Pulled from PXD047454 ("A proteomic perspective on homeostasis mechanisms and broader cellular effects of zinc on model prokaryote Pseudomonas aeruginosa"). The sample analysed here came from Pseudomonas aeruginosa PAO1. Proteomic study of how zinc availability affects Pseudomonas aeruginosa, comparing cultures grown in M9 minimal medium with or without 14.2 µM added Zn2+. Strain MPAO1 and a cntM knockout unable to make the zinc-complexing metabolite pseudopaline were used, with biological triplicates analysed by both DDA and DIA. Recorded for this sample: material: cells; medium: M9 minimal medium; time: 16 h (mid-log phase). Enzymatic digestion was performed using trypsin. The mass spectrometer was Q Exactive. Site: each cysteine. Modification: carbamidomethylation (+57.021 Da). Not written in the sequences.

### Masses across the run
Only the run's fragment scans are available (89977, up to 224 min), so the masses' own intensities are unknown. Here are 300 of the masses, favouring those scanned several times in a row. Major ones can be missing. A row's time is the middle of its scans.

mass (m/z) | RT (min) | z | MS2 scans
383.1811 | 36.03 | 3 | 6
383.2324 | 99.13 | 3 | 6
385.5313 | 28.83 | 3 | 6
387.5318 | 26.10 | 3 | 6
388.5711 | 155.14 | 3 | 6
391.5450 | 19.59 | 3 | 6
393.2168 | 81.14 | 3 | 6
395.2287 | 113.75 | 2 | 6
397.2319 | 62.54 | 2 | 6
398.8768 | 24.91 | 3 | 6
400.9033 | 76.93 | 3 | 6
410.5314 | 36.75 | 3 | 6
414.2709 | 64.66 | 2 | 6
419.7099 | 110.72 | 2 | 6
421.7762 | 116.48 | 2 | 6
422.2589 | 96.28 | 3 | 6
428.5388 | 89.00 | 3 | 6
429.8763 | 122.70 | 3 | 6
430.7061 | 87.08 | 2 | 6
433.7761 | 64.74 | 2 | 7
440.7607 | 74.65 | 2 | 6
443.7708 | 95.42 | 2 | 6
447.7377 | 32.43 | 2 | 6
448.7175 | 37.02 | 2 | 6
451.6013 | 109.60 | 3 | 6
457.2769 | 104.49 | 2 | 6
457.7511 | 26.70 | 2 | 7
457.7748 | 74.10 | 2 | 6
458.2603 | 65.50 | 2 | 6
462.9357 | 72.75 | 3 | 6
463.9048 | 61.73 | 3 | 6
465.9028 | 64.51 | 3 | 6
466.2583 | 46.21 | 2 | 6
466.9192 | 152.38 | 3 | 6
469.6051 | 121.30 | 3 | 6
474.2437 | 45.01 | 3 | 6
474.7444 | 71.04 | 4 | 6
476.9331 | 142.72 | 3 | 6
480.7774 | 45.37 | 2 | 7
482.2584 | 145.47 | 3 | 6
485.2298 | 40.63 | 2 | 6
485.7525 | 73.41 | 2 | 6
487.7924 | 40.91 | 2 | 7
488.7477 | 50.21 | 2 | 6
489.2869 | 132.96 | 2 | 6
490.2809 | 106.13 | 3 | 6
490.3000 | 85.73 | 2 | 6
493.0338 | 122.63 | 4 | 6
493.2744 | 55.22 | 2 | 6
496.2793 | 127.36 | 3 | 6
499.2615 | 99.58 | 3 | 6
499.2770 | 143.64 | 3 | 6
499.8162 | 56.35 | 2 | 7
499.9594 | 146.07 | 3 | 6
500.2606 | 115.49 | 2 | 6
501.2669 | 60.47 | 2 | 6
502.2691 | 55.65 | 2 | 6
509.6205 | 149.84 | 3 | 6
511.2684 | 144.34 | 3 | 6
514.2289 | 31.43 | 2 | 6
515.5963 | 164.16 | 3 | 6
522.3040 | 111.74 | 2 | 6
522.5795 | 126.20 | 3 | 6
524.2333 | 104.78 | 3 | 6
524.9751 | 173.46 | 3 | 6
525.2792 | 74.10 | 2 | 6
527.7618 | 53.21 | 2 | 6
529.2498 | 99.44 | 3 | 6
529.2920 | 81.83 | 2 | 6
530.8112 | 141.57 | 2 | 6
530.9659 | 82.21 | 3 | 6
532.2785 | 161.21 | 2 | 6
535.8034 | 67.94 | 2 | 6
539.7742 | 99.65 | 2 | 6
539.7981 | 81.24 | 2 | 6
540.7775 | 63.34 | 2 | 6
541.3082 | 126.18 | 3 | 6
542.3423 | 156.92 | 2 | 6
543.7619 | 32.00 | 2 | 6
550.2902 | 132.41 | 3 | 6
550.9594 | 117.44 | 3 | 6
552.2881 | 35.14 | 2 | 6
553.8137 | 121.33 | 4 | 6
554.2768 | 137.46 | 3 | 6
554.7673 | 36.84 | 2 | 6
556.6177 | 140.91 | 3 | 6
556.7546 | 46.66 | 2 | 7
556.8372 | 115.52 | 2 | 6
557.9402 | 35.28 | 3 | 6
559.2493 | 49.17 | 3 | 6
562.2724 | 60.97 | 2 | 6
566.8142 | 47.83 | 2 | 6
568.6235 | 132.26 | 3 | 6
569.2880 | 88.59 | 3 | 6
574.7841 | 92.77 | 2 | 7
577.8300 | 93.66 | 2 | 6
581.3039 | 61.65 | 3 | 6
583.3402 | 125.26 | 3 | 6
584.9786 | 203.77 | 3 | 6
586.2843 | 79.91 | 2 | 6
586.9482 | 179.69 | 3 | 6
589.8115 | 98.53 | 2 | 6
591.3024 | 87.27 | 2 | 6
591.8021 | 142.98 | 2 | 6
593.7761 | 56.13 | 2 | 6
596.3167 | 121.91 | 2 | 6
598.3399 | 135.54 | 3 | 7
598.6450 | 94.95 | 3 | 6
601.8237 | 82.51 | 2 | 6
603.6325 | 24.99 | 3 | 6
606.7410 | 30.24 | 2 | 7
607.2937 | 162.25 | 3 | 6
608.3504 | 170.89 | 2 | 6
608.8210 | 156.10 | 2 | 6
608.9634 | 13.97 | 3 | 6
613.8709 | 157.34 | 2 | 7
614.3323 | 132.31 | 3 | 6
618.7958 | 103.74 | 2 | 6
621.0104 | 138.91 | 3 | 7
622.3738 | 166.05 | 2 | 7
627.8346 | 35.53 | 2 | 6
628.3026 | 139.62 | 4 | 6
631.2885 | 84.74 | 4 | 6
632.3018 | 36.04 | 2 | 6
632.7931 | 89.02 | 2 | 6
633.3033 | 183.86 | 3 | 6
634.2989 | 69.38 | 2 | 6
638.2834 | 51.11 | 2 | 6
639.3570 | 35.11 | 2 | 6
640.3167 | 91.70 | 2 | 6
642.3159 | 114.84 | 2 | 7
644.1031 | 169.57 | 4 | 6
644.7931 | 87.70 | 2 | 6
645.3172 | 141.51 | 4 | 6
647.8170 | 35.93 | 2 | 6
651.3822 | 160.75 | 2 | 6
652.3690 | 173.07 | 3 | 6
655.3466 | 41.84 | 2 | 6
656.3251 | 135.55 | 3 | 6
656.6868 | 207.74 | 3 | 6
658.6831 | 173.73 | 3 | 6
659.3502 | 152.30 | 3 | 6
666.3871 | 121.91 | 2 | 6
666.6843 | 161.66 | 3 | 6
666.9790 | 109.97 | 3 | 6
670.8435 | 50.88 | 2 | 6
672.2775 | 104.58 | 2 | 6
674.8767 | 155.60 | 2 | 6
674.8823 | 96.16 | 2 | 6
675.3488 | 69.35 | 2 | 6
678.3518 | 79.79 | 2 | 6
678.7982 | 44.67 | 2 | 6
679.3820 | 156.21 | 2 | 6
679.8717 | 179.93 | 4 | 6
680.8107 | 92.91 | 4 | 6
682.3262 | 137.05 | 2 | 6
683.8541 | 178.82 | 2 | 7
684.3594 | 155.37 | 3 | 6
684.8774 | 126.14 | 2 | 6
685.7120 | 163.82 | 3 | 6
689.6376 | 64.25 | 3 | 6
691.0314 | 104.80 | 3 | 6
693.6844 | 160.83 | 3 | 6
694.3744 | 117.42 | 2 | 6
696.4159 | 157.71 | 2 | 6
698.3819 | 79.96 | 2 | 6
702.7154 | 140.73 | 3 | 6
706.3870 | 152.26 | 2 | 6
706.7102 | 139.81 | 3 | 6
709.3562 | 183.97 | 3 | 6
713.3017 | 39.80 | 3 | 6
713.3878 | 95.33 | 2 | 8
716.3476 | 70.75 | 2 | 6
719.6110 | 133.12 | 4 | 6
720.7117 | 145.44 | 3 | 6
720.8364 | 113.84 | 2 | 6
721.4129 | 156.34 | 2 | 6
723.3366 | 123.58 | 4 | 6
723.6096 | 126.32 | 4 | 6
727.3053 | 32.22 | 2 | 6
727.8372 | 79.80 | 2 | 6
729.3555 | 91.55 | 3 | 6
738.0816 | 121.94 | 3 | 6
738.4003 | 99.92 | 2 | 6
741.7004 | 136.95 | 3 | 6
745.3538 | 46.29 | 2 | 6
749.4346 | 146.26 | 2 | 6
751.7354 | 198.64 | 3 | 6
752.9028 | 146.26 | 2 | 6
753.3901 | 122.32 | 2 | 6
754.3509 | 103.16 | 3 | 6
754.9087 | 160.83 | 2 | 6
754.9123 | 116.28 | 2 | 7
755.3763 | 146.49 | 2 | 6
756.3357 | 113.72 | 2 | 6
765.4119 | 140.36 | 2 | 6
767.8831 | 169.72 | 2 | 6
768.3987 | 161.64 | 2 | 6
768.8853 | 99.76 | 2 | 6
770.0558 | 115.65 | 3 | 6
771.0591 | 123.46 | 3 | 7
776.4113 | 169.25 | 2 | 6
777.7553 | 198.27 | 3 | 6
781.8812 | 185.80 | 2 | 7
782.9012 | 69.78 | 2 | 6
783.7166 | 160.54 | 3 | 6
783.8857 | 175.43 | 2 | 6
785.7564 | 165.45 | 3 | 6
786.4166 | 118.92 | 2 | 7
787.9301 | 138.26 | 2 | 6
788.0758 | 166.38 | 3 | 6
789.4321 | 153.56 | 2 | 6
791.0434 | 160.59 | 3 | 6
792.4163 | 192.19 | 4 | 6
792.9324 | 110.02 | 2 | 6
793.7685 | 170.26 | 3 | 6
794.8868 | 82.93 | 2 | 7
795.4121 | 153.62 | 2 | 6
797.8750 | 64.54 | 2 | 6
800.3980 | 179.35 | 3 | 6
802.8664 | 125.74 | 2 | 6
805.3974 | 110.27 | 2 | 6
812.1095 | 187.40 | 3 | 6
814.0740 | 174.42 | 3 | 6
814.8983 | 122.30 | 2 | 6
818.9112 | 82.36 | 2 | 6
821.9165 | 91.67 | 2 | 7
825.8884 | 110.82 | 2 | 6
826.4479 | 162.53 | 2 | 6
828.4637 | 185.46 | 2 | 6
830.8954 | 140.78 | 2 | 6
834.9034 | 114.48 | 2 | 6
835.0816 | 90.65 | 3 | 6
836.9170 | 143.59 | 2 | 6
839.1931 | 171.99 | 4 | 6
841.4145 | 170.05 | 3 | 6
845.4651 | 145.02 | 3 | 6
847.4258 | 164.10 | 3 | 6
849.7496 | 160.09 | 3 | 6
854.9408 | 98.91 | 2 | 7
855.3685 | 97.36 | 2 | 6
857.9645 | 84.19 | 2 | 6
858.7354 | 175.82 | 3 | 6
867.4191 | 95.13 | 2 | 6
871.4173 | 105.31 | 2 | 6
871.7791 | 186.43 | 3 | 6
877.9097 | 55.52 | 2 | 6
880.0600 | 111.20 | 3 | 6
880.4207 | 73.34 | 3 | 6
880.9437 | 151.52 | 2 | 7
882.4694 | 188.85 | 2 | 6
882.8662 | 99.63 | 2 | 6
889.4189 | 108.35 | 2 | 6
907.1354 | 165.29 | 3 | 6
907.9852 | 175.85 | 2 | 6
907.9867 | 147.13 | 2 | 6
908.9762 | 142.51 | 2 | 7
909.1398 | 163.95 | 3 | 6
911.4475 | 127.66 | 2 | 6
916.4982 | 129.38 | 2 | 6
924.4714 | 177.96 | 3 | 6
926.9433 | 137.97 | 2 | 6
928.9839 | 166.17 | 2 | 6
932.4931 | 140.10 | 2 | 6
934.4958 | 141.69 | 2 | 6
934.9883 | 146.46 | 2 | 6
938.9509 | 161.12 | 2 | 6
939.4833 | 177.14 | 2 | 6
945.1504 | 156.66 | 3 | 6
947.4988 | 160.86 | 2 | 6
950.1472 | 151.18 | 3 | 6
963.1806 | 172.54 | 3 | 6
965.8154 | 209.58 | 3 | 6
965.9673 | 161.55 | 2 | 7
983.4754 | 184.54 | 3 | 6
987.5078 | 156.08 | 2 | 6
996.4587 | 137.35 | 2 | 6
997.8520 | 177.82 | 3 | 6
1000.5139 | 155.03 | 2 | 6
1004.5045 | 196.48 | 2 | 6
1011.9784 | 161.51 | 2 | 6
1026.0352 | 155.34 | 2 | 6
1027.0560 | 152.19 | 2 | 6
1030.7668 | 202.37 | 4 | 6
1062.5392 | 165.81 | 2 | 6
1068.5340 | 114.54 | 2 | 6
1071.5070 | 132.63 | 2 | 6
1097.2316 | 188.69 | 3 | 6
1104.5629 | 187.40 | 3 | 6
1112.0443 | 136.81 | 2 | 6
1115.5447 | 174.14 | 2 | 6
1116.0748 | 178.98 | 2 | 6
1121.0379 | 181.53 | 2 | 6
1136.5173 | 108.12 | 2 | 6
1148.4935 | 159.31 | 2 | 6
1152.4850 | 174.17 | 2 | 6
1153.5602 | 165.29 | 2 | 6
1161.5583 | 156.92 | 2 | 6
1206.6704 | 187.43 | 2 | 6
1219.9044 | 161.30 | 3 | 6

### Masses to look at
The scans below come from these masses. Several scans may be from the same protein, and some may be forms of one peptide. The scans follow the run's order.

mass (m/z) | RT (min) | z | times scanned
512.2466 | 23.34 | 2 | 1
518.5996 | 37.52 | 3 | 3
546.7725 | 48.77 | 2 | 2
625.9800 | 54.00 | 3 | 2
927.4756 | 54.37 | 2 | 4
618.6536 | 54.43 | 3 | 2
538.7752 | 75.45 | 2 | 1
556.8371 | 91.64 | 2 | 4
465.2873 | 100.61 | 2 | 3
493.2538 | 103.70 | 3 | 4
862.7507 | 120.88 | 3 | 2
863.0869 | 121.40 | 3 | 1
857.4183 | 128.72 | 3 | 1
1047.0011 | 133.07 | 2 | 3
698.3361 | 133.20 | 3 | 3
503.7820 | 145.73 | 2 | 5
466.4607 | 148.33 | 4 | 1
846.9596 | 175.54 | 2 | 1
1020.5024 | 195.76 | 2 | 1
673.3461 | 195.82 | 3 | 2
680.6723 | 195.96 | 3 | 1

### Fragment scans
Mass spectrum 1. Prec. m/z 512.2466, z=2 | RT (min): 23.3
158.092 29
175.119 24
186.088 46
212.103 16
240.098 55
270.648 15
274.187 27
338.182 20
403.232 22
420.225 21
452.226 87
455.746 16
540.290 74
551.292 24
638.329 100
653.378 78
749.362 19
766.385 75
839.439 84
Peak labels:
ion	m/z
y1 +R	175.119
y2 +Y	338.182
y3 +N	452.226
y4 +V	551.292
y5 +S	638.329
y6 +Q	766.385
y1-NH3	158.092
y6-NH3	749.362
b2-H2O	240.098
Candidate peptides:
#1 EQQSVNYR - 0.99

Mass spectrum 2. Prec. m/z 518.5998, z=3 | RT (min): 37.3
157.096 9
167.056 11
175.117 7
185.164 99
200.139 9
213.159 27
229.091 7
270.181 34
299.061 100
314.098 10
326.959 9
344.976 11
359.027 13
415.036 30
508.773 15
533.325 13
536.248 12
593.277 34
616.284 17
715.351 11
Peak labels:
ion	m/z
y5	616.284
y6 +V	715.351
y11^2	536.248
y13^2 +GG	593.277
b2 +VI	213.159
b3 +G	270.181
y2-H2O	200.139
a2	185.164
internal-GV	157.096
internal-GGN	229.091
Candidate peptides:
#1 VIGVGGGGGNAVNHM[Oxidation]AK - 0.90

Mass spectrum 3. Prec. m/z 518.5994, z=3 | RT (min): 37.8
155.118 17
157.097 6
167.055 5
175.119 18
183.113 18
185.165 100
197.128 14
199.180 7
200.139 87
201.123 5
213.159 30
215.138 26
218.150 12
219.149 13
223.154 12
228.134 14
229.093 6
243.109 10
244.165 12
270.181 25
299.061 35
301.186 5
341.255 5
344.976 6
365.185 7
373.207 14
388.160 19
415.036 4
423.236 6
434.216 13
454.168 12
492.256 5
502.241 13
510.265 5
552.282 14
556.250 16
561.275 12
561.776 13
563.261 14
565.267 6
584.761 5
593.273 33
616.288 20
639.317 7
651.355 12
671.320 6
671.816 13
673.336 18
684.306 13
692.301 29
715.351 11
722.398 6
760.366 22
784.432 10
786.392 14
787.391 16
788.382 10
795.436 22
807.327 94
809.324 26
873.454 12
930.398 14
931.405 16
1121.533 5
The same precursor as scan 2. Recurring here: scan 2's b2, b3, y5, y6 and y13^2.
Peak labels:
ion	m/z
y2 +AK	218.150
y3 +M[Oxidation]	365.185
y4 +H	502.241
y5 +N	616.288
y6 +V	715.351
y7 +A	786.392
y13^2	593.273
y15^2 +GV	671.320
b2 +VI	213.159
b3 +G	270.181
y2-H2O	200.139
y2-NH3	201.123
y3-CH4SO	301.186
y4-NH3^2	243.109
y6-CH4SO	651.355
y7-CH4SO	722.398
y12-NH3^2	556.250
y13-CH4SO^2	561.275
y13-NH3^2	584.761
y15-CH4SO^2	639.317
a2	185.165
internal-GGN	229.093
y13-CH4SO^2 isotope	561.776
Candidate peptides:
#1 VIGVGGGGGNAVNHM[Oxidation]AK - 0.99

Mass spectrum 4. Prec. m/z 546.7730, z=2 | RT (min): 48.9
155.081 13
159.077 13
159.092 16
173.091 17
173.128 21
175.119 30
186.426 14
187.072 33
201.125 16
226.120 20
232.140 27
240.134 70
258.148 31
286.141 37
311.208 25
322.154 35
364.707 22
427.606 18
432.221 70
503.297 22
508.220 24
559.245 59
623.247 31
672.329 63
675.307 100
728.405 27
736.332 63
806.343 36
Peak labels:
ion	m/z
y1 +R	175.119
y2 +M[Oxidation]	322.154
y4 +AD	508.220
y5 +D	623.247
y6 +I	736.332
b3 +VGT	258.148
y5-CH4SO	559.245
y6-CH4SO	672.329
b3-H2O	240.134
Candidate peptides:
#1 VGTVIDADM[Oxidation]R - 0.99

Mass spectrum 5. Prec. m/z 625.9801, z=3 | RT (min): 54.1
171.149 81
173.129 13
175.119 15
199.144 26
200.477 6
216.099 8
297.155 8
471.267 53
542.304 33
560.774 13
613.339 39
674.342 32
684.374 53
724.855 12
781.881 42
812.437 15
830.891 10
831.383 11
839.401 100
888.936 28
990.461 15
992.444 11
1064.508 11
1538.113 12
Peak labels: none
Candidate peptides: no confident match

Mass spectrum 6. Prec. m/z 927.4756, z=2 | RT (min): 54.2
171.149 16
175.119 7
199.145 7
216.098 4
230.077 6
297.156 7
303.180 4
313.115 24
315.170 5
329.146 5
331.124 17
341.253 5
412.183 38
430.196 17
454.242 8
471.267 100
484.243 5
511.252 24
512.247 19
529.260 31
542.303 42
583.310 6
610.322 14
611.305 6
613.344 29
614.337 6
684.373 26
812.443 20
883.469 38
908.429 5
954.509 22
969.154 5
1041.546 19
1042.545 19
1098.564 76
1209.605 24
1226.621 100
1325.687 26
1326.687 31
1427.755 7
Peak labels:
ion	m/z
y1 +R	175.119
y2 +Q	303.180
y4 +PA	471.267
y5 +A	542.303
y6 +A	613.344
y7 +A	684.373
y8 +Q	812.443
y9 +A	883.469
y10 +A	954.509
y11 +S	1041.546
y12 +G	1098.564
y13 +Q	1226.621
y14 +V	1325.687
b2 +VV	199.145
b5 +DNT	529.260
y4-NH3	454.242
y13-NH3	1209.605
b5-H2O	511.252
b6-H2O	610.322
b6-NH3	611.305
a2	171.149
internal-NT	216.098
internal-DN	230.077
internal-PAQ	297.156
internal-DNT-H2O	313.115
internal-VDN	329.146
internal-DNT	331.124
internal-VDNT	430.196
y11 isotope	1042.545
y14 isotope	1326.687
Candidate peptides:
#1 VVDNTVQGSAAQAAAPAQR - 0.99

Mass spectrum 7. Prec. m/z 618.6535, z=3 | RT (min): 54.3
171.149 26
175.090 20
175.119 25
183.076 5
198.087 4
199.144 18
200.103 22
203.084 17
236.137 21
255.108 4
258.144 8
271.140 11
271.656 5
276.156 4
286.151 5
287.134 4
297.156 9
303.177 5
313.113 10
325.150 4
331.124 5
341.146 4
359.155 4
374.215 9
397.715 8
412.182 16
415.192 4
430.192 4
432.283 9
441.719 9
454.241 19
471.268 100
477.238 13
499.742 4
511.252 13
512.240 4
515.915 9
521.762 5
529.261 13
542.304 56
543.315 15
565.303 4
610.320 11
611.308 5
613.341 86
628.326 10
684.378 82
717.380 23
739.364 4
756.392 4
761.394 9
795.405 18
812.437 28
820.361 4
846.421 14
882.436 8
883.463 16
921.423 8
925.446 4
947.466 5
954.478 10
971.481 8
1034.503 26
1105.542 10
The same neutral mass as scan 6, in a different charge state and at about the same time. Shared peaks include scan 6's b5, y1, y2, y4, y5, y6, y7 and y8.
Peak labels:
ion	m/z
y1 +R	175.119
y2 +Q	303.177
y3 +A	374.215
y4 +P	471.268
y4^2	236.137
y5 +A	542.304
y5^2	271.656
y6 +A	613.341
y7 +A	684.378
y8 +Q	812.437
b2 +VV	199.144
b5 +DNT	529.261
b6 +V	628.326
b7 +Q	756.392
b10 +GSA	971.481
y2-NH3	286.151
y4-NH3	454.241
b5-H2O	511.252
b5-NH3	512.240
b6-H2O	610.320
b6-NH3	611.308
b7-NH3	739.364
b8-H2O	795.405
b9-H2O	882.436
a2	171.149
internal-AQ	200.103
internal-AAQ	271.140
internal-GSAA	287.134
internal-PAQ	297.156
internal-DNT-H2O	313.113
internal-DNT	331.124
internal-VDNT	430.192
Candidate peptides:
#1 VVDNTVQGSAAQAAAPAQR - 0.99

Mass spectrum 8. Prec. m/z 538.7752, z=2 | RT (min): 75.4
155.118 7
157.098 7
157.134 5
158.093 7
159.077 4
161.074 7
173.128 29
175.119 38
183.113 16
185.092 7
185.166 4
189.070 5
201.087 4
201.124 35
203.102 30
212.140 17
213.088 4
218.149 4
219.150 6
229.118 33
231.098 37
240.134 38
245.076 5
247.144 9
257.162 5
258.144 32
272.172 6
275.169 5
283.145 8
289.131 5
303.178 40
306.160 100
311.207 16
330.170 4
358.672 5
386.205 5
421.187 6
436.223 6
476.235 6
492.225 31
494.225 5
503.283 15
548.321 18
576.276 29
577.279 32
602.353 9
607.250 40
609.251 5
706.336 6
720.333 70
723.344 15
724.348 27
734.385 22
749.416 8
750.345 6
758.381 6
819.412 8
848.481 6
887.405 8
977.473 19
Against scan 4, the neutral mass is about 16.00 Da lighter. Recurring here: that scan's b3 and y1. Moved by the same mass: scan 4's y2 to 306.160, y4 to 492.225, y5 to 607.250, y6 to 720.333.
Peak labels:
ion	m/z
y1 +R	175.119
y2 +M	306.160
y3 +D	421.187
y4 +A	492.225
y5 +D	607.250
y6 +I	720.333
y7 +V	819.412
y9 +GT	977.473
b2 +VG	157.098
b3 +T	258.144
y1-NH3	158.093
y2-NH3	289.131
b3-H2O	240.134
internal-GT	159.077
internal-TV-CO	173.128
internal-TV-H2O	183.113
internal-TV	201.124
internal-ID	229.118
Candidate peptides:
#1 VGTVIDADMR - 0.99

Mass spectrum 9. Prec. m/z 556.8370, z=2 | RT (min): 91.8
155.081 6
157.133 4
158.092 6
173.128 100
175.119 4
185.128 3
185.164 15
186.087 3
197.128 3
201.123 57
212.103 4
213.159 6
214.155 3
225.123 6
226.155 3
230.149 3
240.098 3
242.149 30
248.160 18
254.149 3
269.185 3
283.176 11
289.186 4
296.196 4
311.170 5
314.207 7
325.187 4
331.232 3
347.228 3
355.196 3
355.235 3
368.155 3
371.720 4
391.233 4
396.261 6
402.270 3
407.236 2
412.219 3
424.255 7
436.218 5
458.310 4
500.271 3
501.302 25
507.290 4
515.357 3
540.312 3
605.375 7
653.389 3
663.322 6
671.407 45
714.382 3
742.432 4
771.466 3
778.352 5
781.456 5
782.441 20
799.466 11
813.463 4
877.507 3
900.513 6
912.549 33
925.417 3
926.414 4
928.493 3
Peak labels:
ion	m/z
y2 +TK	248.160
y3 +V	347.228
y5 +PG	501.302
y7 +LG	671.407
y8 +Q	799.466
y9 +L	912.549
b2 +TV	201.123
b3 +L	314.207
y2-H2O	230.149
y5-H2O^2	242.149
y6-H2O	540.312
y8-H2O	781.456
y8-NH3	782.441
y8-H2O^2	391.233
b3-H2O	296.196
b4-H2O	424.255
a2	173.128
internal-GP	155.081
internal-VL-CO	185.164
internal-GPG	212.103
internal-VL	213.159
internal-PGV	254.149
internal-GPGV	311.170
internal-LGPG	325.187
internal-PGVT	355.196
internal-LQL	355.235
Candidate peptides:
#1 TVLQLGPGVTK - 0.99

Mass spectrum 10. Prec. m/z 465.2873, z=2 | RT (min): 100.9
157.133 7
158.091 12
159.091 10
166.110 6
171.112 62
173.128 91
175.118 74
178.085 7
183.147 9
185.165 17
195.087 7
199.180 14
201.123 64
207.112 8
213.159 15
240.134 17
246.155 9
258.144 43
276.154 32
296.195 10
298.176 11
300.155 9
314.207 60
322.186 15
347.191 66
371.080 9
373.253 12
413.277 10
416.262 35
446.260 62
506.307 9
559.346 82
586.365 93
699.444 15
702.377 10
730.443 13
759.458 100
Peak labels:
ion	m/z
y2 +EK	276.154
y3 +A	347.191
y4 +V	446.260
y5 +L	559.346
y7 +SI	759.458
b2 +GI	171.112
b3 +S	258.144
b3-H2O	240.134
internal-IS-CO	173.128
internal-LV-CO	185.165
internal-IS	201.123
internal-LV	213.159
internal-ISI-H2O	296.195
internal-VAE	300.155
internal-ISI	314.207
internal-SILV	413.277
Candidate peptides:
#1 GISILVAEK - 0.99

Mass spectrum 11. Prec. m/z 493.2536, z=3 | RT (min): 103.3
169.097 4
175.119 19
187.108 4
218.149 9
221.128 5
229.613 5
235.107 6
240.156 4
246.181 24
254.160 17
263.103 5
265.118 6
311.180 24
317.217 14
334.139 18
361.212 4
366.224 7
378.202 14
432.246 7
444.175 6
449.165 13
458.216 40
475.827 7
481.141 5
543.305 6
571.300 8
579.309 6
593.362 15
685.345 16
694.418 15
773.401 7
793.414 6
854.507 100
Peak labels:
ion	m/z
y2 +VK	246.181
y3 +D	361.212
y4 +A	432.246
y5 +F	579.309
y7 +VD	793.414
b2 +RP	254.160
b3 +G	311.180
b4 +M[Oxidation]	458.216
b4^2	229.613
b5 +I	571.300
b6 +N	685.345
a5	543.305
internal-DFA	334.139
internal-DFAD	449.165
Candidate peptides:
#1 RPGM[Oxidation]INVDFADVK - 0.99

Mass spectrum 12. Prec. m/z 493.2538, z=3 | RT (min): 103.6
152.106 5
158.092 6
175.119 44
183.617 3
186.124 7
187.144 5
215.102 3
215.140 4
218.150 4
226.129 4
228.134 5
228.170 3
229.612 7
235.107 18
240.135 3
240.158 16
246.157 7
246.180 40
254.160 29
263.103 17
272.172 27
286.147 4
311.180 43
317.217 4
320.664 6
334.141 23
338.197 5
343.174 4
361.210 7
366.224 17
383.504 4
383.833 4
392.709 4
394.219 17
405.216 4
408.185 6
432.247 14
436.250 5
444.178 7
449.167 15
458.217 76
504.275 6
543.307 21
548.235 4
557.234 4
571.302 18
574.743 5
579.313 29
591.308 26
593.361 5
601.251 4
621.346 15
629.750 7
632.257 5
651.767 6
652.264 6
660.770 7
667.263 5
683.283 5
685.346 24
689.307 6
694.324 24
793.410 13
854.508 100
The same precursor as scan 11 and at about the same time. Recurring here: that scan's b4^2, b5, b6, y2, y3, y4, y5 and y7.
Peak labels:
ion	m/z
y2 +VK	246.180
y3 +D	361.210
y4 +A	432.247
y5 +F	579.313
y7 +VD	793.410
b2 +RP	254.160
b3 +G	311.180
b4 +M[Oxidation]	458.217
b4^2	229.612
b5 +I	571.302
b6 +N	685.346
b6^2	343.174
b7^2 +V	392.709
y2-H2O	228.170
b4-CH4SO	394.219
b6-CH4SO	621.346
a5	543.307
internal-DFA	334.141
internal-DFAD	449.167
Candidate peptides:
#1 RPGM[Oxidation]INVDFADVK - 0.99

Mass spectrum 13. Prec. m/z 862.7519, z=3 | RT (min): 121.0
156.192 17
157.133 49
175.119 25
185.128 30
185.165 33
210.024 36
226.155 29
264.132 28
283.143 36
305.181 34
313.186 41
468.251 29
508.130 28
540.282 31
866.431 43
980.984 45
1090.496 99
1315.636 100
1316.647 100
Peak labels:
ion	m/z
y1 +R	175.119
y10	1090.496
y12 +PK	1315.636
y16^2	866.431
b2 +AI	185.128
b3 +Q	313.186
a2	157.133
internal-PK	226.155
y12 isotope	1316.647
Candidate peptides:
#1 AIQYDTYGVM[Oxidation]LPKPEASSEVSER - 0.90

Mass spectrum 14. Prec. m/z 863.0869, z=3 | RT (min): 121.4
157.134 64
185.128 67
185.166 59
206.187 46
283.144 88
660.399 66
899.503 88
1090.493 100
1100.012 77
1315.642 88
Peak labels:
ion	m/z
y10	1090.493
y12 +PK	1315.642
b2 +AI	185.128
a2	157.134
Candidate peptides:
#1 AIQYDTYGVM[Oxidation]LPKPEASSEVSER picked at isotope +1 - 0.60
#2 none of these - 0.40

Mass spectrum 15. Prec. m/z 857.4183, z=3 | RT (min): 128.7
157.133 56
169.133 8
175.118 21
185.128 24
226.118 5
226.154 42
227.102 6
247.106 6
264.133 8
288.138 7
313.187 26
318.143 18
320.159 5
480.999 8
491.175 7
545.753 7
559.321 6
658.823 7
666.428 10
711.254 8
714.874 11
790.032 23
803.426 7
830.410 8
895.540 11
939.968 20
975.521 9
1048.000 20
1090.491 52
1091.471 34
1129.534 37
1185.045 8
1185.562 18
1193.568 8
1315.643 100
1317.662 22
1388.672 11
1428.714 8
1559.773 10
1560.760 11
Compared with scan 13, the neutral mass is about 16.00 Da lighter. Shared peaks include that scan's b2, b3, y1, y10 and y12.
Peak labels:
ion	m/z
y1 +R	175.118
y10	1090.491
y10^2	545.753
y12 +PK	1315.643
y13 +L	1428.714
y13^2	714.874
y14 +M	1559.773
y17^2 +YGV	939.968
y19^2 +DT	1048.000
y20^2 +Y	1129.534
y21^2 +Q	1193.568
b2 +AI	185.128
b3 +Q	313.187
y21-NH3^2	1185.045
b14-NH3	1560.760
a2	157.133
internal-PK	226.154
internal-PE	227.102
internal-GVM	288.138
internal-YGV	320.159
Candidate peptides:
#1 AIQYDTYGVMLPKPEASSEVSER - 0.90

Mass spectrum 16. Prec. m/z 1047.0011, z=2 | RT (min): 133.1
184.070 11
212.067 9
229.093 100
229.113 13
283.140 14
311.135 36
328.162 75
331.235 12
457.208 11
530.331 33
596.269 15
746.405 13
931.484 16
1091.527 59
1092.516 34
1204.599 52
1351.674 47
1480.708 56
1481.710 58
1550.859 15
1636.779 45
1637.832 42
Peak labels:
ion	m/z
y3 +ALK	331.235
y5 +AQ	530.331
y7 +TD	746.405
y9 +AN	931.484
y11 +IC	1204.599
y12 +F	1351.674
y13 +E	1480.708
b2 +NN	229.093
b3 +V	328.162
b4 +E	457.208
b2-NH3	212.067
b3-NH3	311.135
b6-NH3	596.269
y13 isotope	1481.710
Candidate peptides:
#1 NNVEGVEFICANTDAQALK - 0.99

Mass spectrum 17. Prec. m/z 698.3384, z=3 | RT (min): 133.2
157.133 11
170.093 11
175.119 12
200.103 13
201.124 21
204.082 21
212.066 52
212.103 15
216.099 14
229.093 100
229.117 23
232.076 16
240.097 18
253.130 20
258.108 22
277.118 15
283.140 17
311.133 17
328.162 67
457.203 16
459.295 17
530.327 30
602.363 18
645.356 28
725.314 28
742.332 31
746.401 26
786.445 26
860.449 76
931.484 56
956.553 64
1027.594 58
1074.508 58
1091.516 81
The same neutral mass as scan 16, at another charge and at about the same time. Shared peaks include that scan's b2, b3, b4, y5, y7 and y9.
Peak labels:
ion	m/z
y4	459.295
y5 +A	530.327
y6 +D	645.356
y7 +T	746.401
y8 +N	860.449
y9 +A	931.484
y10 +C	1091.516
b2 +NN	229.093
b3 +V	328.162
b4 +E	457.203
b7 +GVE	742.332
b2-NH3	212.066
b3-NH3	311.133
b7-NH3	725.314
internal-AQ	200.103
internal-VE-CO	201.124
internal-CA-CO	204.082
internal-NT	216.099
internal-VE	229.117
internal-CA	232.076
internal-EF	277.118
Candidate peptides:
#1 NNVEGVEFICANTDAQALK - 0.99

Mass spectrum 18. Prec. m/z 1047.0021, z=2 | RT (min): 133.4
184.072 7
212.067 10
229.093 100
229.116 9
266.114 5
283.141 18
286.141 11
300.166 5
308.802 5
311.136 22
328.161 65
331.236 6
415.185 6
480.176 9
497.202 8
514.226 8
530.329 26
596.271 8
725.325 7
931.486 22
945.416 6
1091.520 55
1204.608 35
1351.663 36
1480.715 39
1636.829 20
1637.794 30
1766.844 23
The same precursor as scan 16 and at about the same time. Recurring here: scan 16's b2, b3, y3, y5, y9, y11, y12 and y13.
Peak labels:
ion	m/z
y3 +ALK	331.236
y5 +AQ	530.329
y9	931.486
y10 +C	1091.520
y11 +I	1204.608
y12 +F	1351.663
y13 +E	1480.715
y15 +GV	1636.829
b2 +NN	229.093
b3 +V	328.161
b5 +EG	514.226
b2-NH3	212.067
b3-NH3	311.136
b5-NH3	497.202
b6-NH3	596.271
a3	300.166
internal-VEG	286.141
internal-EGVE	415.185
Candidate peptides:
#1 NNVEGVEFICANTDAQALK - 0.99

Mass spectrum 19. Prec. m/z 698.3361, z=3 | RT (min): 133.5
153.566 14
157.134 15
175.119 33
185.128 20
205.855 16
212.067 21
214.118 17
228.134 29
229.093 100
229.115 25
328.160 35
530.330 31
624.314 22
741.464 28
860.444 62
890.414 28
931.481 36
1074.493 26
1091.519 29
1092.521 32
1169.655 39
Same neutral mass as scan 16, at another charge and at about the same time. The peaks in common include that scan's b2, b3, y5 and y9.
Peak labels:
ion	m/z
y5	530.330
y8 +NTD	860.444
y9 +A	931.481
y10 +C	1091.519
b2 +NN	229.093
b3 +V	328.160
y10-NH3	1074.493
b2-NH3	212.067
internal-AL-CO	157.134
internal-AL	185.128
internal-NV	214.118
y10 isotope	1092.521
Candidate peptides:
#1 NNVEGVEFICANTDAQALK - 0.90

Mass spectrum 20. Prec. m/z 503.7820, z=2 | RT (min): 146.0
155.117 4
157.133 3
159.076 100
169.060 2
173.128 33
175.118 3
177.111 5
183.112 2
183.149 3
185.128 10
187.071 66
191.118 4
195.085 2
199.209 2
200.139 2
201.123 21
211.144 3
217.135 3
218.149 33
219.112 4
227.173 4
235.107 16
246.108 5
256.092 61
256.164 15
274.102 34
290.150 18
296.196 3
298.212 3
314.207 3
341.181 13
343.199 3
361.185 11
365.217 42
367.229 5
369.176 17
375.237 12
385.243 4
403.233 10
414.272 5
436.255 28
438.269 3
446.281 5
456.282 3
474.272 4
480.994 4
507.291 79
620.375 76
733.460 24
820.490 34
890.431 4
Peak labels:
ion	m/z
y2 +AK	218.149
y3 +F	365.217
y4 +A	436.255
y5 +A	507.291
y6 +L	620.375
y7 +L	733.460
y7^2	367.229
y8 +S	820.490
b2 +DA	187.071
b3 +S	274.102
y2-H2O	200.139
y2-NH3	201.123
b2-H2O	169.060
b3-H2O	256.092
b4-H2O	369.176
a2	159.076
a3	246.108
internal-LA-CO	157.133
internal-LA	185.128
internal-AF-CO	191.118
internal-AF	219.112
internal-LL	227.173
internal-LAA	256.164
internal-AAF	290.150
internal-SLL-H2O	296.196
internal-LLA	298.212
internal-SLL	314.207
internal-AAFA	361.185
internal-ASLL	385.243
internal-LAAF	403.233
Candidate peptides:
#1 DASLLAAFAK - 0.99

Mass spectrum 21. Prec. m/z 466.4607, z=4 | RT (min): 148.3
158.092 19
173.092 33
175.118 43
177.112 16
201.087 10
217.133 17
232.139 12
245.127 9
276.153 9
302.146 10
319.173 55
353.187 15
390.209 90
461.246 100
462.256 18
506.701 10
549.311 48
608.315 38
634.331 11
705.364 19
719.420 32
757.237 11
Peak labels: none
Candidate peptides: unidentified

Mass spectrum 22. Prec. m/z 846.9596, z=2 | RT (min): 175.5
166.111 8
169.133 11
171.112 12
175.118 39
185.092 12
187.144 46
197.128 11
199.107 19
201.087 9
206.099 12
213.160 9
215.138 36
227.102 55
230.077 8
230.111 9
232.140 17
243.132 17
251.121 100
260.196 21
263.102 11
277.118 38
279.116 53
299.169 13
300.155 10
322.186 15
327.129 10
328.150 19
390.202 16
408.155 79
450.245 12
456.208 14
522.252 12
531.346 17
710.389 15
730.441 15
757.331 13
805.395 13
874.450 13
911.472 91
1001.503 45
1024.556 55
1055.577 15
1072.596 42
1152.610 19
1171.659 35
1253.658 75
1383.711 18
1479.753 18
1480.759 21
Peak labels:
ion	m/z
y2 +IK	260.196
y5 +TAV	531.346
y7 +AQ	730.441
y10 +DNI	1072.596
y11 +V	1171.659
b2 +MF	279.116
b3 +E	408.155
y10-NH3	1055.577
a2	251.121
internal-NIA	299.169
internal-FEL	390.202
Candidate peptides:
#1 MFELVDNIAQTAVIK picked at isotope +1 - 0.99

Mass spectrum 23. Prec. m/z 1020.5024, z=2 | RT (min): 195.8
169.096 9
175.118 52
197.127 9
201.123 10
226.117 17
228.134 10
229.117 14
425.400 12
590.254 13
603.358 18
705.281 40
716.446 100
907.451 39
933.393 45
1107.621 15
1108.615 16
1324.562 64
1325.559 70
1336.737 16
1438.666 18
Peak labels:
ion	m/z
y1 +R	175.118
y5	603.358
y6 +I	716.446
y9 +YLD	1107.621
b2 +LN	228.134
b5 +PQD[Cation:Na]	590.254
b6 +D	705.281
b8 +LD	933.393
b11 +YLD	1324.562
internal-PA	169.096
internal-DL-CO	201.123
internal-PQ	226.117
internal-DL	229.117
y9 isotope	1108.615
b11 isotope	1325.559
Candidate peptides:
#1 LNPQDDLDYLDIPAFLR with a sodium ion in place of a proton (+21.982 Da) (unlocalised) - 0.40
#2 none of these - 0.60

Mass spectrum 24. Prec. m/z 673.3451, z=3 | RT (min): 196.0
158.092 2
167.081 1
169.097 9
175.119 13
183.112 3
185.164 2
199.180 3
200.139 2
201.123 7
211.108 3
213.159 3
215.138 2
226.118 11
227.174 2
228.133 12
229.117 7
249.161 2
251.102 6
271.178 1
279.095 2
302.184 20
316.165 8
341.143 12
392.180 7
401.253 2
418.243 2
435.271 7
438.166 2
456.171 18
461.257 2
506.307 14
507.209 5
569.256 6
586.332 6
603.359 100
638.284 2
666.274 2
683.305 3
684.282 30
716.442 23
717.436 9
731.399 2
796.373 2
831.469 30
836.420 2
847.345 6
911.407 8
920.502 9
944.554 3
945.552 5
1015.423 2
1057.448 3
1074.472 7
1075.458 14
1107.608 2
Peak labels:
ion	m/z
y1 +R	175.119
y3 +FL	435.271
y4 +A	506.307
y5 +P	603.359
y5^2	302.184
y6 +I	716.442
y7 +D	831.469
y8 +L	944.554
y9 +Y	1107.608
b2 +LN	228.133
b7	796.373
b8 +D	911.407
b9 +Y	1074.472
y1-NH3	158.092
y2-NH3	271.178
y3-NH3	418.243
y5-NH3	586.332
b2-NH3	211.108
b6-NH3	666.274
b9-NH3	1057.448
a2	200.139
internal-PA	169.097
internal-DL-CO	201.123
internal-PQ	226.118
internal-DL	229.117
internal-DY-CO	251.102
internal-DY	279.095
internal-PAF	316.165
internal-PQD	341.143
internal-LDY	392.180
internal-PQDD	456.171
internal-DLDY	507.209
internal-PQDDL	569.256
internal-PQDDLD	684.282
Candidate peptides:
#1 LNPQDDLDYLDIPAFLR - 0.99

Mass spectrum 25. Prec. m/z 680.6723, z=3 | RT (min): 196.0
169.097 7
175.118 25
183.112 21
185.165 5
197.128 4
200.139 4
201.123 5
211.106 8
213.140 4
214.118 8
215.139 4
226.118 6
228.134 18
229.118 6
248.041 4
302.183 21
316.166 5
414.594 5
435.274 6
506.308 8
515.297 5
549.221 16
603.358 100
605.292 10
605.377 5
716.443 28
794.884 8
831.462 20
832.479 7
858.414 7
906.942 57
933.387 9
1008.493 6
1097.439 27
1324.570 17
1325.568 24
Relative to scan 24, this peptide measures about 21.98 Da heavier. The peaks in common include scan 24's b2, y1, y3, y4, y5, y5^2, y6 and y7. Shifted by that mass: that scan's b8 to 933.387.
Peak labels:
ion	m/z
y1 +R	175.118
y3 +FL	435.274
y4 +A	506.308
y5 +P	603.358
y5^2	302.183
y6 +I	716.443
y7 +D	831.462
y14^2	858.414
y15^2 +P	906.942
b2 +LN	228.134
b8	933.387
b11 +YLD	1324.570
b2-NH3	211.106
a2	200.139
internal-PA	169.097
internal-DL-CO	201.123
internal-PQ	226.118
internal-DL	229.118
internal-PAF	316.166
b11 isotope	1325.568
Candidate peptides:
#1 LNPQDDLDYLDIPAFLR with a sodium ion in place of a proton (+21.982 Da) (unlocalised) - 0.90

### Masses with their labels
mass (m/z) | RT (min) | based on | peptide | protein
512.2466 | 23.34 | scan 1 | EQQSVNYR | ftsZ
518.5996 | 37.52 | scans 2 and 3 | VIGVGGGGGNAVNHM[Oxidation]AK | ftsZ
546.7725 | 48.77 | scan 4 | VGTVIDADM[Oxidation]R | ftsZ
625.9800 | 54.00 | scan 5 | no label | -
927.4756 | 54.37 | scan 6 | VVDNTVQGSAAQAAAPAQR | ftsZ
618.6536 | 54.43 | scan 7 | VVDNTVQGSAAQAAAPAQR | ftsZ
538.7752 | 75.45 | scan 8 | VGTVIDADMR | ftsZ
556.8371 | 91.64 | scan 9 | TVLQLGPGVTK | ftsZ
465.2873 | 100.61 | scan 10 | GISILVAEK | Lipopolysaccharide export system permease protein LptF (Q9HXH4)
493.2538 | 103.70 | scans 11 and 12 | RPGM[Oxidation]INVDFADVK | ftsZ
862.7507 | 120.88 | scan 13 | AIQYDTYGVM[Oxidation]LPKPEASSEVSER | Lipopolysaccharide export system permease protein LptF (Q9HXH4)
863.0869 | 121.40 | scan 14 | AIQYDTYGVM[Oxidation]LPKPEASSEVSER picked at isotope +1 (uncertain) | Lipopolysaccharide export system permease protein LptF (Q9HXH4), if the peptide is right
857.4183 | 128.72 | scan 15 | AIQYDTYGVMLPKPEASSEVSER | Lipopolysaccharide export system permease protein LptF (Q9HXH4)
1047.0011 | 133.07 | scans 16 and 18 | NNVEGVEFICANTDAQALK | ftsZ
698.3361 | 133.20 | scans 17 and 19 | NNVEGVEFICANTDAQALK | ftsZ
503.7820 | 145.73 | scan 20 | DASLLAAFAK | ftsZ
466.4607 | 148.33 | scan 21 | no label | -
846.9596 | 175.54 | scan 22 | MFELVDNIAQTAVIK picked at isotope +1 | ftsZ
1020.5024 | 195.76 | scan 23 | LNPQDDLDYLDIPAFLR with a sodium ion in place of a proton (+21.982 Da); the site is not settled (only a guess) | ftsZ, if the peptide is right
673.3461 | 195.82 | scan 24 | LNPQDDLDYLDIPAFLR | ftsZ
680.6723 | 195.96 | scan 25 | LNPQDDLDYLDIPAFLR, carrying a sodium ion in place of a proton (+21.982 Da) at an undetermined site | ftsZ

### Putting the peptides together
- Scans 1, 2, 3, 4, 6, 7, 8, 9, 11, 12, 16, 17, 18, 19, 20, 22, 24 and 25: 10 peptides of Cell division protein FtsZ (ftsZ, P47204). These scans cover residues 1-51, 57-67, 176-185, 203-215, 295-304, 326-352 and 374-390 of its 394 residues. Scan 23 may belong here too.
- Scans 10, 13 and 15: 2 peptides of Lipopolysaccharide export system permease protein LptF (PA3828, Q9HXH4). These scans cover residues 189-197 and 229-251 of its 372 residues. Scan 14 may belong here too.